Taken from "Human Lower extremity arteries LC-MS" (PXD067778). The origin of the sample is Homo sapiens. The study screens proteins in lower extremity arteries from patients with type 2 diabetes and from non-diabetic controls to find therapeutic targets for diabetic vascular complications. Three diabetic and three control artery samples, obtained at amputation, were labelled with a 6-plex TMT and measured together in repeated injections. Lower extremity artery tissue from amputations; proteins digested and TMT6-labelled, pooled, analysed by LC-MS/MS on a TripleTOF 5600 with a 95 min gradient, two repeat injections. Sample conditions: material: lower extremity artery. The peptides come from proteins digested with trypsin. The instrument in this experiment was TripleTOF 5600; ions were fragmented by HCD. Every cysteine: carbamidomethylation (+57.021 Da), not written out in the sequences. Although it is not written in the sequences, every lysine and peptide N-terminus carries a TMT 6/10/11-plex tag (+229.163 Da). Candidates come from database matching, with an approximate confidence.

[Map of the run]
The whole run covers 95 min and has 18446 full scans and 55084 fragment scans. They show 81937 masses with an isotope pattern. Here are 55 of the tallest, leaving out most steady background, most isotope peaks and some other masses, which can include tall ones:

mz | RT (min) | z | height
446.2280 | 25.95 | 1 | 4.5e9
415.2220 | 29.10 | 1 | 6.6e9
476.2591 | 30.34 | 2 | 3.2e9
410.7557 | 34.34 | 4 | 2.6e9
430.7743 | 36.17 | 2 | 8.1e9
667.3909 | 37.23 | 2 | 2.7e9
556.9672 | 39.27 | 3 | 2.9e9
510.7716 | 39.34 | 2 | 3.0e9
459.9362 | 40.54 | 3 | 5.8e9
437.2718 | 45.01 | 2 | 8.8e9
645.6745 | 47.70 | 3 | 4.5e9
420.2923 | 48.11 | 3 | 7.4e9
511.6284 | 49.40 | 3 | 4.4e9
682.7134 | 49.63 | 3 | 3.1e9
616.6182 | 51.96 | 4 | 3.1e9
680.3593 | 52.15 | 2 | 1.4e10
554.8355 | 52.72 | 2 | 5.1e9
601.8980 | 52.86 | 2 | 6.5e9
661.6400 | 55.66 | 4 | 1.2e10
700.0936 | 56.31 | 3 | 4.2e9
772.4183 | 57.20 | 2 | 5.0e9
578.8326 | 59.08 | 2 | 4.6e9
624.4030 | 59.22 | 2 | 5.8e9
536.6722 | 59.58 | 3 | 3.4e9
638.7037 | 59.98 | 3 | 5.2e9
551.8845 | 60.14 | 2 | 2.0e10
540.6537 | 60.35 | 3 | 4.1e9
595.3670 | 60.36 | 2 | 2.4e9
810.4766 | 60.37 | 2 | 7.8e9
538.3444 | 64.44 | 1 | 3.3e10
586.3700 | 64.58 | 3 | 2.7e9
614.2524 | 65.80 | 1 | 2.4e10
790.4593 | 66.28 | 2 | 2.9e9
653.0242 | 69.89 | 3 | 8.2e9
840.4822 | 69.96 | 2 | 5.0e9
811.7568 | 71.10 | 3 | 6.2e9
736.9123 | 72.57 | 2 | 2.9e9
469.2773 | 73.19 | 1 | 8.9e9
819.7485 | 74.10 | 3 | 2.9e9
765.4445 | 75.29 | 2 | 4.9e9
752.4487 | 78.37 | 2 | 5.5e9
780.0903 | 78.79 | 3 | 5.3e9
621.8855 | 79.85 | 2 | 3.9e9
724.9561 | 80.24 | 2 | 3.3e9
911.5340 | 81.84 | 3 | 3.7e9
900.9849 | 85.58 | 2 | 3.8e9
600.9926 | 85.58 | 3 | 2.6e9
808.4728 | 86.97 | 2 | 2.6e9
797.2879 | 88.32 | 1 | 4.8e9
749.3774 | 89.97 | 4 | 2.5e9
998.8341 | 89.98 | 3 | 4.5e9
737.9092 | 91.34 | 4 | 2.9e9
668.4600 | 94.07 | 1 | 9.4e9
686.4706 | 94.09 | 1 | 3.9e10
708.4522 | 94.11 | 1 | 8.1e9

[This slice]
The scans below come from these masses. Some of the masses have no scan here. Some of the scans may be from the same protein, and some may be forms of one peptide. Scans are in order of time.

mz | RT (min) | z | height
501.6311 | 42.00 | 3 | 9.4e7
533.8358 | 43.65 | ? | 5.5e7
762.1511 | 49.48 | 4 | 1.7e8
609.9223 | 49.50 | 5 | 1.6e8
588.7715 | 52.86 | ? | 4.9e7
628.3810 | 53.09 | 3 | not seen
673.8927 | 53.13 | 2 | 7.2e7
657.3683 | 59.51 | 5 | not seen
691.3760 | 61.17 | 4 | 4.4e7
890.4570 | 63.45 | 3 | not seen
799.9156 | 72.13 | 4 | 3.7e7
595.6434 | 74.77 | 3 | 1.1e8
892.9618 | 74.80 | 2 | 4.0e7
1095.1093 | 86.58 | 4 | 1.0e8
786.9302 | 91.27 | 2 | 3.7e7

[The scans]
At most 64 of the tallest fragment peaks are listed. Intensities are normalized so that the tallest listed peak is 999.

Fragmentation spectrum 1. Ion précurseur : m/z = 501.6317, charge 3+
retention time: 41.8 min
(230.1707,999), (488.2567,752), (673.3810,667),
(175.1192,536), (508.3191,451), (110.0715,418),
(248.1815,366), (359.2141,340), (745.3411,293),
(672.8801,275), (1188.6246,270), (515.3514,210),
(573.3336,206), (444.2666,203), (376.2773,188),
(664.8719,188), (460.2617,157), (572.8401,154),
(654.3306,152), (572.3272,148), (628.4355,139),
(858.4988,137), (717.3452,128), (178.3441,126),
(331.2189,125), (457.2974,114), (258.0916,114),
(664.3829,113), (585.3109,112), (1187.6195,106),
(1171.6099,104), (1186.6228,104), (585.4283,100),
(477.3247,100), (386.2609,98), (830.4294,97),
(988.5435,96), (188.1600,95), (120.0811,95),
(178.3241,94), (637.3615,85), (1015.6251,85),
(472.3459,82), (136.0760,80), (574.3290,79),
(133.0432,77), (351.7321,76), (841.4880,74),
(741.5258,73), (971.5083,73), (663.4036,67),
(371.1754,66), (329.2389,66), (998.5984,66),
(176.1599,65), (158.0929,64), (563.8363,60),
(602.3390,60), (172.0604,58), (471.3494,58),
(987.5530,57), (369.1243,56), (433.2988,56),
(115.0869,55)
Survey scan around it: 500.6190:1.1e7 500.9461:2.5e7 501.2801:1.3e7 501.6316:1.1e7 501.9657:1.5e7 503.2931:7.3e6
Ion assignments: 175.1192 y1, 1015.6251 y6, 508.3191 y6²⁺, 572.8401 y7²⁺, 359.2141 b1, 488.2567 b2, 585.3109 b3, 745.3411 b4, 971.5083 b6, 158.0929 y1-NH3, 515.3514 y2-NH3, 628.4355 y3-NH3, 741.5258 y4-NH3, 998.5984 y6-NH3, 563.8363 y7-H2O²⁺, 331.2189 a1, 460.2617 a2, 717.3452 a4, 371.1754 int(PCL), 133.0432 immonium C(cam), 230.1707 cleaved tag
Sequence: EEPCLLKR (almost certain, 99%)

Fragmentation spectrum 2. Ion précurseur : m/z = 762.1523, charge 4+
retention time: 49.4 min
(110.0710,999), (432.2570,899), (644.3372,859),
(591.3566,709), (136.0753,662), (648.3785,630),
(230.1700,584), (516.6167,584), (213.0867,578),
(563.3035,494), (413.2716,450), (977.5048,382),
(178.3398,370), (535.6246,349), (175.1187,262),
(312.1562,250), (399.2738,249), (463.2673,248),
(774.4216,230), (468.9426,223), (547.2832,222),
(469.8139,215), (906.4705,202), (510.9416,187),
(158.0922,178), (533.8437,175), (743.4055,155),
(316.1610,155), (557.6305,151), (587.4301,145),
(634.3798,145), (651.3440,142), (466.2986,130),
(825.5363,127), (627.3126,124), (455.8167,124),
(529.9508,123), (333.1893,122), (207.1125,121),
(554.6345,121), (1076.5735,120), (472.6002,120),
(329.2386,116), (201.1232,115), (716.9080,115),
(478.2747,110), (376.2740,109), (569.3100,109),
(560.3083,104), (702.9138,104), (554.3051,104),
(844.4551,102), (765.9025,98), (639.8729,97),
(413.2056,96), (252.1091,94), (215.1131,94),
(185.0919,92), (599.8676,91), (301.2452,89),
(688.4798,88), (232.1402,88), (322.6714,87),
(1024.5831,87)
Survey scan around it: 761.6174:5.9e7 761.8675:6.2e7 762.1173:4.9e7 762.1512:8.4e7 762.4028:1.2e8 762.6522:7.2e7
Ion assignments: 175.1187 y1, 232.1402 y2, 333.1893 y3, 432.2570 y4, 547.2832 y5, 644.3372 y6, 322.6714 y6²⁺, 743.4055 y7, 906.4705 y8, 977.5048 y9, 1076.5735 y10, 587.4301 b1, 688.4798 b2, 825.5363 b3, 413.2716 b3²⁺, 469.8139 b4²⁺, 533.8437 b5²⁺, 591.3566 b6²⁺, 648.3785 b7²⁺, 716.9080 b8²⁺, 478.2747 b8³⁺, 774.4216 b9²⁺, 516.6167 b9³⁺, 535.6246 b10³⁺, 569.3100 b11³⁺, 158.0922 y1-NH3, 215.1131 y2-NH3, 316.1610 y3-NH3, 627.3126 y6-NH3, 765.9025 b9-NH3²⁺, 844.4551 b11-H2O²⁺, 185.0919 int(PD-CO), 201.1232 int(TV), 213.0867 int(PD), 252.1091 int(NH), 312.1562 int(VPD), 413.2056 int(PDVT), 110.0710 immonium H, 136.0753 immonium Y, 230.1700 cleaved tag
Sequence: KTHIQDNHDGTYTVAYVPDVTGR (almost certain, 99%)

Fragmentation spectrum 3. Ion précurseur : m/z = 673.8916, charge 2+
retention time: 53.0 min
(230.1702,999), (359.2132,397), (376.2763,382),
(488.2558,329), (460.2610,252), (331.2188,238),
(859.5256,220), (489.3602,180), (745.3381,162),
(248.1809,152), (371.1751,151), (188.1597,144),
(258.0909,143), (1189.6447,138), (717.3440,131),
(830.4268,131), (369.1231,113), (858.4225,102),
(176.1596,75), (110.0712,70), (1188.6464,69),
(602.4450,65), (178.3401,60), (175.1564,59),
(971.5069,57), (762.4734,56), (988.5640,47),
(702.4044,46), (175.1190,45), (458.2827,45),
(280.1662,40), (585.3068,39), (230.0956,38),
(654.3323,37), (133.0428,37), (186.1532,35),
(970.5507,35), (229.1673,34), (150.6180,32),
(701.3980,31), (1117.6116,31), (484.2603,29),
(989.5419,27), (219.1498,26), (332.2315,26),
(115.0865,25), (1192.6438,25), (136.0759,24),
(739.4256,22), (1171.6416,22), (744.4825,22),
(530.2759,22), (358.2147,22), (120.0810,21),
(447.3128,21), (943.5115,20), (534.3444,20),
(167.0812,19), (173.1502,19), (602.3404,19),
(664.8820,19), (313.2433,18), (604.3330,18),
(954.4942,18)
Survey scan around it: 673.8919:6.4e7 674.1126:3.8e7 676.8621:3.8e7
Against scan 1, the neutral mass is about 156.10 Da lighter. Shared peaks include scan 1's b1, b2, b3, b4 and b6. Moved by the same mass: that scan's y6 to 859.5256 (y5 here).
Ion assignments: 376.2763 y1, 489.3602 y2, 602.4450 y3, 762.4734 y4, 859.5256 y5, 988.5640 y6, 359.2132 b1, 488.2558 b2, 585.3068 b3, 745.3381 b4, 858.4225 b5, 971.5069 b6, 970.5507 y6-H2O, 331.2188 a1, 460.2610 a2, 717.3440 a4, 830.4268 a5, 943.5115 a6, 664.8820 p-H2O²⁺, 230.0956 int(PC-CO), 258.0909 int(PC), 371.1751 int(PCL), 484.2603 int(PCLL), 133.0428 immonium C(cam), 230.1702 cleaved tag
Sequence: EEPCLLK (almost certain, 99%)

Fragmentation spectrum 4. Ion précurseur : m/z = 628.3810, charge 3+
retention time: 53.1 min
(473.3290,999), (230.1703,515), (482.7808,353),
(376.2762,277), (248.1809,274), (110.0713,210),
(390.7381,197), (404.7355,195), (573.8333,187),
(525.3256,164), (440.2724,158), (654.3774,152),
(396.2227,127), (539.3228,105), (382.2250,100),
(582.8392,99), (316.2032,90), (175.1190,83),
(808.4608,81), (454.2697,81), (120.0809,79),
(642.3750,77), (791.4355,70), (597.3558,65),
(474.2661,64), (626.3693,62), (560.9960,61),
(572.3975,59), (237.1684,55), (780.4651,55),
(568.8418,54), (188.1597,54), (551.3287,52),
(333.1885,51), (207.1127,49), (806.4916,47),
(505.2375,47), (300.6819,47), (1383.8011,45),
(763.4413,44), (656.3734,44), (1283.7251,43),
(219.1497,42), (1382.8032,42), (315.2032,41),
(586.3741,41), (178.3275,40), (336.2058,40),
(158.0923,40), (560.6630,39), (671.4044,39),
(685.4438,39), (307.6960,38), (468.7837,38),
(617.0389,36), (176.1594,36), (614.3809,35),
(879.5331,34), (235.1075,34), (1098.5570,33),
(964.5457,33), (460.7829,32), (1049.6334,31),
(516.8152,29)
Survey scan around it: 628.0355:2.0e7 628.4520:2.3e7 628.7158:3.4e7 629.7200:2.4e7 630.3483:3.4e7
Ion assignments: 376.2762 y1, 473.3290 y2, 237.1684 y2²⁺, 572.3975 y3, 806.4916 y5, 614.3809 b3, 307.6960 b3²⁺, 671.4044 b4, 336.2058 b4²⁺, 808.4608 b5, 404.7355 b5²⁺, 454.2697 b6²⁺, 964.5457 b7, 482.7808 b7²⁺, 539.3228 b8²⁺, 582.8392 b9²⁺, 656.3734 b10²⁺, 626.3693 y10-H2O²⁺, 597.3558 b3-NH3, 654.3774 b4-NH3, 791.4355 b5-NH3, 396.2227 b5-NH3²⁺, 474.2661 b7-NH3²⁺, 573.8333 b9-H2O²⁺, 780.4651 a5, 207.1127 int(SF-CO), 235.1075 int(SF), 110.0713 immonium H, 120.0809 immonium F, 230.1703 cleaved tag
Sequence: LRN(deam)GHVGISFVPK (highly likely, 95%)

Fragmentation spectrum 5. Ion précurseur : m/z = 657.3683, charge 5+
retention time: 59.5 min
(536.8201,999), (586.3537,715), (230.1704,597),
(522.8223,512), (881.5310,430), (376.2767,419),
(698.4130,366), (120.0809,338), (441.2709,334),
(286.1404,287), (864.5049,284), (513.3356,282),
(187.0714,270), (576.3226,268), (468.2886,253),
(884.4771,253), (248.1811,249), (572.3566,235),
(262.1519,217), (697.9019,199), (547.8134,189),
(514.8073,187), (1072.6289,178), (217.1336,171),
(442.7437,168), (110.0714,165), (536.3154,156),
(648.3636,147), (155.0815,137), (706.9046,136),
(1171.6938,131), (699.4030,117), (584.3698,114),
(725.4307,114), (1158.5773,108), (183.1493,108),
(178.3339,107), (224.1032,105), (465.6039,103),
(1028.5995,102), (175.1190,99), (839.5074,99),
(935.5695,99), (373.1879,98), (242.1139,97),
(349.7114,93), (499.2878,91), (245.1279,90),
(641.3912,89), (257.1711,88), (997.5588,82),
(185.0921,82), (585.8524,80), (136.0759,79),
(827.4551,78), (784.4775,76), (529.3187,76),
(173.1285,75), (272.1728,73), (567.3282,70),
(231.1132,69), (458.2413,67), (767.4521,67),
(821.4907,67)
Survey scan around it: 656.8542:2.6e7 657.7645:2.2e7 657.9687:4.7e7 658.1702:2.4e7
Ion assignments: 376.2767 y1, 513.3356 y2, 257.1711 y2²⁺, 584.3698 y3, 641.3912 y4, 698.4130 y5, 349.7114 y5²⁺, 827.4551 y6, 884.4771 y7, 442.7437 y7²⁺, 997.5588 y8, 499.2878 y8²⁺, 547.8134 y9²⁺, 576.3226 y10²⁺, 935.5695 b4, 468.2886 b4²⁺, 1072.6289 b5, 536.8201 b5²⁺, 1171.6938 b6, 586.3537 b6²⁺, 706.9046 b9²⁺, 697.9019 b9-H2O²⁺, 155.0815 int(PG), 185.0921 int(SP), 187.0714 int(GE), 217.1336 int(PF-CO), 224.1032 int(PGS-H2O), 242.1139 int(PGS), 245.1279 int(PF), 373.1879 int(PFQ), 110.0714 immonium H, 120.0809 immonium F, 136.0759 immonium Y, 230.1704 cleaved tag
Sequence: YKGQHVPGSPFQFTVGPLGEGGAHK (almost certain, 99%)

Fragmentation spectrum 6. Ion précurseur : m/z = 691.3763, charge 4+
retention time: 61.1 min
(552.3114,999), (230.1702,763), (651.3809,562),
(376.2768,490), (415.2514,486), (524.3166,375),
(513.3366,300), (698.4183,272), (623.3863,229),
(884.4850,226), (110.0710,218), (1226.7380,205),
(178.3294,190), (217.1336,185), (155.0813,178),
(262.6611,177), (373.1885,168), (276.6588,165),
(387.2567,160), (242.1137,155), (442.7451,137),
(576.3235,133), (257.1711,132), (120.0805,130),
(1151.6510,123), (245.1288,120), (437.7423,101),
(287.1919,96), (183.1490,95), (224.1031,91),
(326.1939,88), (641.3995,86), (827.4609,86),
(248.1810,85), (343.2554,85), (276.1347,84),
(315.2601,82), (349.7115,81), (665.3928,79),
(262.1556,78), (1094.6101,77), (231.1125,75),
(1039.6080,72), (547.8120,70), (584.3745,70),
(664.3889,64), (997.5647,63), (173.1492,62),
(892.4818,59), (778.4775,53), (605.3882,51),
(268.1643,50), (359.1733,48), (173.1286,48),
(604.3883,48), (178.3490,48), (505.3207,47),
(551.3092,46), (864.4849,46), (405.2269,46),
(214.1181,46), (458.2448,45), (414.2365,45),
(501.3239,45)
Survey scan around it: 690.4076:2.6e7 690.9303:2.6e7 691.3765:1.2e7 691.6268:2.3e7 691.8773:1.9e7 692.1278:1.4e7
Relative to scan 5, this peptide measures about 520.33 Da lighter. The peaks in common include that scan's y5, y5²⁺, y6, y7, y7²⁺, y8, y9²⁺ and y10²⁺. Shifted by that mass, divided by the ion's charge: scan 5's b4 to 415.2514 (b2 here), b5 to 552.3114 (b3 here), b5²⁺ to 276.6588 (b3²⁺ here), b6²⁺ to 326.1939 (b4²⁺ here).
Ion assignments: 376.2768 y1, 513.3366 y2, 257.1711 y2²⁺, 584.3745 y3, 641.3995 y4, 698.4183 y5, 349.7115 y5²⁺, 827.4609 y6, 414.2365 y6²⁺, 884.4850 y7, 442.7451 y7²⁺, 997.5647 y8, 1094.6101 y9, 547.8120 y9²⁺, 1151.6510 y10, 576.3235 y10²⁺, 287.1919 b1, 415.2514 b2, 552.3114 b3, 276.6588 b3²⁺, 651.3809 b4, 326.1939 b4²⁺, 892.4818 b7, 623.3863 y4-H2O, 405.2269 y6-H2O²⁺, 437.7423 b7-H2O²⁺, 387.2567 a2, 524.3166 a3, 155.0813 int(PG), 217.1336 int(PF-CO), 224.1031 int(PGS-H2O), 242.1137 int(PGS), 245.1288 int(PF), 268.1643 int(GPL), 276.1347 int(FQ), 373.1885 int(PFQ), 110.0710 immonium H, 120.0805 immonium F, 230.1702 cleaved tag
Sequence: GQHVPGSPFQFTVGPLGEGGAHK (almost certain, 99%)

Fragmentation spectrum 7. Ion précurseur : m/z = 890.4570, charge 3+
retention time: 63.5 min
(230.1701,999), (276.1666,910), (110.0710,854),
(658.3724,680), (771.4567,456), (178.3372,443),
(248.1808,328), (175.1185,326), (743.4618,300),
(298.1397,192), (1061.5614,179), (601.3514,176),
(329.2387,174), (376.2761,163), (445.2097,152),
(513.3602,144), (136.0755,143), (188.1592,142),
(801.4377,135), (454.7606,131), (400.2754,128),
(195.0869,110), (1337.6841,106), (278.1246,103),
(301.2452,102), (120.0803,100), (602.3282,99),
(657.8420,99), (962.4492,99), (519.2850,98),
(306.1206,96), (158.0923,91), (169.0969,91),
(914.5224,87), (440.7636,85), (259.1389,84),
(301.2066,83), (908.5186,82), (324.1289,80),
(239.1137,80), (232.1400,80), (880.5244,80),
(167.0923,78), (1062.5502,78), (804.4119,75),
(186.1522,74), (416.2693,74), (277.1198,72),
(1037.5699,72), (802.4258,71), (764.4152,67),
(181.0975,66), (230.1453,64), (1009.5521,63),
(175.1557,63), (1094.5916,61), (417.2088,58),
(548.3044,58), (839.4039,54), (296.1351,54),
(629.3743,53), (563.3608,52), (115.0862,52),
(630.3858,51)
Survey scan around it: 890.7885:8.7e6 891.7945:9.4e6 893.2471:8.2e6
Ion assignments: 175.1185 y1, 276.1666 y2, 1061.5614 y9, 1337.6841 y11, 329.2387 b1, 416.2693 b2, 601.3514 b4, 658.3724 b5, 771.4567 b6, 908.5186 b7, 454.7606 b7²⁺, 1037.5699 b8, 519.2850 b8²⁺, 1094.5916 b9, 158.0923 y1-NH3, 259.1389 y2-NH3, 657.8420 b11-H2O²⁺, 301.2452 a1, 743.4618 a6, 880.5244 a7, 167.0923 int(GH-CO), 169.0969 int(PA), 195.0869 int(GH), 239.1137 int(HT), 277.1198 int(FE), 278.1246 int(GHT-H2O), 296.1351 int(GHT), 298.1397 int(EPA), 306.1206 int(HEG-H2O), 324.1289 int(HEG), 445.2097 int(FEPA), 110.0710 immonium H, 120.0803 immonium F, 230.1701 cleaved tag
Sequence: VSGQGLHEGHTFEPAEFIIDTR (almost certain, 99%)

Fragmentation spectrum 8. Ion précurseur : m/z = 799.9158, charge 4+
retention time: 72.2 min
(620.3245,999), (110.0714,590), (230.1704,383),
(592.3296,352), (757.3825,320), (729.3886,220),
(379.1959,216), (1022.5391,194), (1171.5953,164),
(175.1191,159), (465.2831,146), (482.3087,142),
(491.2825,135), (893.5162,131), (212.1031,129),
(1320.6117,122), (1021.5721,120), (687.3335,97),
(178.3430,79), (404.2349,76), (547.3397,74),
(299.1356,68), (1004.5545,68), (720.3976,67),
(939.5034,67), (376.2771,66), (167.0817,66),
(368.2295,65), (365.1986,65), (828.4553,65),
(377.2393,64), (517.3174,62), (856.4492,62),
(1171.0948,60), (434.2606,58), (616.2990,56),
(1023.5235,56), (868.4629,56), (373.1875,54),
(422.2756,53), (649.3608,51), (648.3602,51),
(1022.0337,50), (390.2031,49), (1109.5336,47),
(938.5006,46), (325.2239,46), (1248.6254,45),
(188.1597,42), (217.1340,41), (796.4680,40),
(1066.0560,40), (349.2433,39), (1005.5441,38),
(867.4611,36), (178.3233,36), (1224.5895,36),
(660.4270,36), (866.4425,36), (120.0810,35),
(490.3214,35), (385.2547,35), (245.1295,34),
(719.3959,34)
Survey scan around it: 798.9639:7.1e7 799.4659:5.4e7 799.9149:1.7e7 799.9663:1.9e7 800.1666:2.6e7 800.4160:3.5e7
Ion assignments: 175.1191 y1, 385.2547 y3, 482.3087 y4, 796.4680 y7, 893.5162 y8, 1021.5721 y9, 1022.0337 y19²⁺, 1171.0948 y22²⁺, 377.2393 b1, 434.2606 b2, 491.2825 b3, 620.3245 b4, 757.3825 b5, 379.1959 b5²⁺, 856.4492 b6, 368.2295 y3-NH3, 465.2831 y4-NH3, 1004.5545 y9-NH3, 349.2433 a1, 592.3296 a4, 729.3886 a5, 828.4553 a6, 212.1031 int(PN), 217.1340 int(PF-CO), 245.1295 int(PF), 299.1356 int(PNS), 373.1875 int(PFQ), 110.0714 immonium H, 120.0810 immonium F, 230.1704 cleaved tag, 1171.5953 y22²⁺ M+1
Sequence: FGGEHVPNSPFQVTALAGDQPSVQPPLR and a sodium ion in place of a proton (+21.982 Da), position not fixed by the fragments (about even, 40%)

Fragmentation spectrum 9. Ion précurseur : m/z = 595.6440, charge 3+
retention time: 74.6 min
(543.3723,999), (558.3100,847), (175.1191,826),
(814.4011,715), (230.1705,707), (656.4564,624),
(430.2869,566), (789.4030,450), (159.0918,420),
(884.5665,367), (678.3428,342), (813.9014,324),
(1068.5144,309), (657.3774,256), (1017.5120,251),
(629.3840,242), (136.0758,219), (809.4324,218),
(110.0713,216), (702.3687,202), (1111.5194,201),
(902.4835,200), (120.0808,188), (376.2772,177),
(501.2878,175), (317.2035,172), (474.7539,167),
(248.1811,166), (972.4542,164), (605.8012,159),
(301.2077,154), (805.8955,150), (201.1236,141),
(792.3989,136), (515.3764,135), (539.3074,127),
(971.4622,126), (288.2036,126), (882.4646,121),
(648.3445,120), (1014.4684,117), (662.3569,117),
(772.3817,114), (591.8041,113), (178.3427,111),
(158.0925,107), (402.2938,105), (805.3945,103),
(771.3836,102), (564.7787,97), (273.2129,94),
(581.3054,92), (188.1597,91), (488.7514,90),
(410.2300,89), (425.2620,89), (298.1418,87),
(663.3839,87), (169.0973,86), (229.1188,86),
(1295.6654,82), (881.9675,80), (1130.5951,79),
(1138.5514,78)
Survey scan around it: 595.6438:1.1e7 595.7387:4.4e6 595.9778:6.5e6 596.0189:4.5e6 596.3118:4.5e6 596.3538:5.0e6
Ion assignments: 175.1191 y1, 662.3569 y5, 809.4324 y6, 564.7787 y9²⁺, 678.3428 y12²⁺, 301.2077 b1, 501.2878 b3, 558.3100 b4, 657.3774 b5, 158.0925 y1-NH3, 792.3989 y6-NH3, 1014.4684 y8-NH3, 1111.5194 y9-NH3, 605.8012 y10-NH3²⁺, 273.2129 a1, 629.3840 a5, 120.0808 immonium F, 159.0918 immonium W, 230.1705 cleaved tag
Sequence: AEAGVPAEFSIWTR plus a sodium ion in place of a proton (+21.982 Da), site not determined (highly likely, 90%)

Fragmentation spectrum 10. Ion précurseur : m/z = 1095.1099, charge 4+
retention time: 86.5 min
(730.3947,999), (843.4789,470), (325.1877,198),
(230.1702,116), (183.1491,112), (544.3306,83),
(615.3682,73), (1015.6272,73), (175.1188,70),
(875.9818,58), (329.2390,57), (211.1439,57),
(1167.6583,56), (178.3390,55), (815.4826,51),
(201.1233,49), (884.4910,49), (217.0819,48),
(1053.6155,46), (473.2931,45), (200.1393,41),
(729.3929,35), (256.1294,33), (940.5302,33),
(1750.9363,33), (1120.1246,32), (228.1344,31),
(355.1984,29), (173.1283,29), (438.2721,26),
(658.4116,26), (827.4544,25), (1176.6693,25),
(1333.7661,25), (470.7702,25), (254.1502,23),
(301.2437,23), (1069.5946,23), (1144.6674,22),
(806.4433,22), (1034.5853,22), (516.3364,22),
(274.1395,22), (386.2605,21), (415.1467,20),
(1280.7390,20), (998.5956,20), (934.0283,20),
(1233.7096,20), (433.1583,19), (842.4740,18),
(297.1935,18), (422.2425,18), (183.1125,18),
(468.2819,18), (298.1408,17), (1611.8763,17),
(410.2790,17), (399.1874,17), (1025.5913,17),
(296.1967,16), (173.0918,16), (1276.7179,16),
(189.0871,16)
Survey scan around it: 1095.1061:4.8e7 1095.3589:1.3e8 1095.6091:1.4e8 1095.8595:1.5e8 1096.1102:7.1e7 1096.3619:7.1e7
Ion assignments: 175.1188 y1, 1015.6272 y6, 1144.6674 y7, 884.4910 y13²⁺, 934.0283 y14²⁺, 1069.5946 y17²⁺, 1120.1246 y18²⁺, 1176.6693 y19²⁺, 1276.7179 y21²⁺, 329.2390 b1, 386.2605 b2, 473.2931 b3, 544.3306 b4, 615.3682 b5, 730.3947 b6, 843.4789 b7, 940.5302 b8, 1053.6155 b9, 1167.6583 b10, 1280.7390 b11, 998.5956 y6-NH3, 827.4544 y12-NH3²⁺, 1750.9363 y13-NH3, 875.9818 y13-NH3²⁺, 301.2437 a1, 516.3364 a4, 815.4826 a7, 173.0918 int(TA), 173.1283 int(IS-CO), 183.1125 int(IS-H2O), 183.1491 int(IP-CO), 189.0871 int(SE-CO), 200.1393 int(IN-CO), 201.1233 int(IS), 211.1439 int(IP), 217.0819 int(SE), 228.1344 int(IN), 256.1294 int(TAT-H2O), 274.1395 int(TAT), 296.1967 int(VVP), 325.1877 int(PIN), 433.1583 int(SETD), 438.2721 int(IPIN), 230.1702 cleaved tag
Sequence: VGSAADIPINISETDLSLLTATVVPPSGREEPCLLKR (almost certain, 99%)

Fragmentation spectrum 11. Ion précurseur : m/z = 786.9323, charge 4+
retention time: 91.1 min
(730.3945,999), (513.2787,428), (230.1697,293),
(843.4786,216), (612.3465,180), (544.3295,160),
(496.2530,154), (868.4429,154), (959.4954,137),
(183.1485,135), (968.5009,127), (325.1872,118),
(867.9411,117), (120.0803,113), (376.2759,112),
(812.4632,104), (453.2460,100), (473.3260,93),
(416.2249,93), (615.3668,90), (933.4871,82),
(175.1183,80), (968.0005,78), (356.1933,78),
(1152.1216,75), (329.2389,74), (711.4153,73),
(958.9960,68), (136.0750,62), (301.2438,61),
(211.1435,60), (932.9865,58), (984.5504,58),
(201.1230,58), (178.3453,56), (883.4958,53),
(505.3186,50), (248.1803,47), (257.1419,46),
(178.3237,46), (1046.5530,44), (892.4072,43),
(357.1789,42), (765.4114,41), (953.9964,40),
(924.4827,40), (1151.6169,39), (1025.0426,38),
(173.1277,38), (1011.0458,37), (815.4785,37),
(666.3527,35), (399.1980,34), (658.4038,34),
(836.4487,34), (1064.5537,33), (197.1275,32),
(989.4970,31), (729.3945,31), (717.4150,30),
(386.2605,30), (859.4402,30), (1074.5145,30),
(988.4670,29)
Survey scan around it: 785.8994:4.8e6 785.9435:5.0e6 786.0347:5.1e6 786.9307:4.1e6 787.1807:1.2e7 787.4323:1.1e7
Against scan 10, this peptide measures about 1232.71 Da lighter. The peaks in common include scan 10's b1, b2, b4, b5, b6, b7 and y1.
Ion assignments: 175.1183 y1, 416.2249 y4, 513.2787 y5, 257.1419 y5²⁺, 612.3465 y6, 711.4153 y7, 812.4632 y8, 883.4958 y9, 984.5504 y10, 932.9865 y18²⁺, 1046.5530 y20²⁺, 1151.6169 y22²⁺, 329.2389 b1, 386.2605 b2, 544.3295 b4, 615.3668 b5, 730.3945 b6, 843.4786 b7, 399.1980 y4-NH3, 496.2530 y5-NH3, 301.2438 a1, 815.4785 a7, 173.1277 int(IS-CO), 183.1485 int(IP-CO), 197.1275 int(VP), 201.1230 int(IS), 211.1435 int(IP), 325.1872 int(PIN), 230.1697 cleaved tag, 933.4871 y18²⁺ M+1, 1152.1216 y22²⁺ M+1
Sequence: VGSAADIPINISETDLSLLTATVVPPSGR and a sodium ion in place of a proton (+21.982 Da), position not fixed by the fragments (highly likely, 90%)

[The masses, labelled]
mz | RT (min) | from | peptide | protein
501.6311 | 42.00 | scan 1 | EEPCLLKR | FLNA (or a close relative)
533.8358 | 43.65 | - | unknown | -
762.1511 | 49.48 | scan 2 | KTHIQDNHDGTYTVAYVPDVTGR | FLNA
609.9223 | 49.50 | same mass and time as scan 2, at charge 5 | KTHIQDNHDGTYTVAYVPDVTGR | FLNA
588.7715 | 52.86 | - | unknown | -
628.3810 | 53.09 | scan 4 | LRN(deam)GHVGISFVPK | FLNA
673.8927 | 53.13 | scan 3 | EEPCLLK | FLNA (or a close relative)
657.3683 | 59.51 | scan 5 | YKGQHVPGSPFQFTVGPLGEGGAHK | FLNA
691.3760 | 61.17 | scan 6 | GQHVPGSPFQFTVGPLGEGGAHK | FLNA (or a close relative)
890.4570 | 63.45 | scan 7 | VSGQGLHEGHTFEPAEFIIDTR | FLNA
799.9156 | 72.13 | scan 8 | FGGEHVPNSPFQVTALAGDQPSVQPPLR and a sodium ion in place of a proton (+21.982 Da), position not fixed by the fragments (only a guess) | FLNA, if the peptide is right
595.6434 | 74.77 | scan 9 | AEAGVPAEFSIWTR with a sodium ion in place of a proton (+21.982 Da) (unlocalised) | FLNA
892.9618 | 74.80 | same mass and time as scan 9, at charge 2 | AEAGVPAEFSIWTR with a sodium ion in place of a proton (+21.982 Da) (unlocalised) | FLNA
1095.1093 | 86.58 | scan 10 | VGSAADIPINISETDLSLLTATVVPPSGREEPCLLKR | FLNA
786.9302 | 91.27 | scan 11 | VGSAADIPINISETDLSLLTATVVPPSGR with a sodium ion in place of a proton (+21.982 Da) (unlocalised) | FLNA

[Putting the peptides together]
- Scans 1, 2, 3, 4, 5, 6, 7, 9, 10 and 11: 10 peptides of Filamin-A (FLNA, P21333). These scans cover residues 1593-1615, 1965-2014, 2052-2073, 2216-2240 and 2251-2264 of its 2647 residues. 3 of the peptides could also come from a close relative. Scan 8 may belong here too.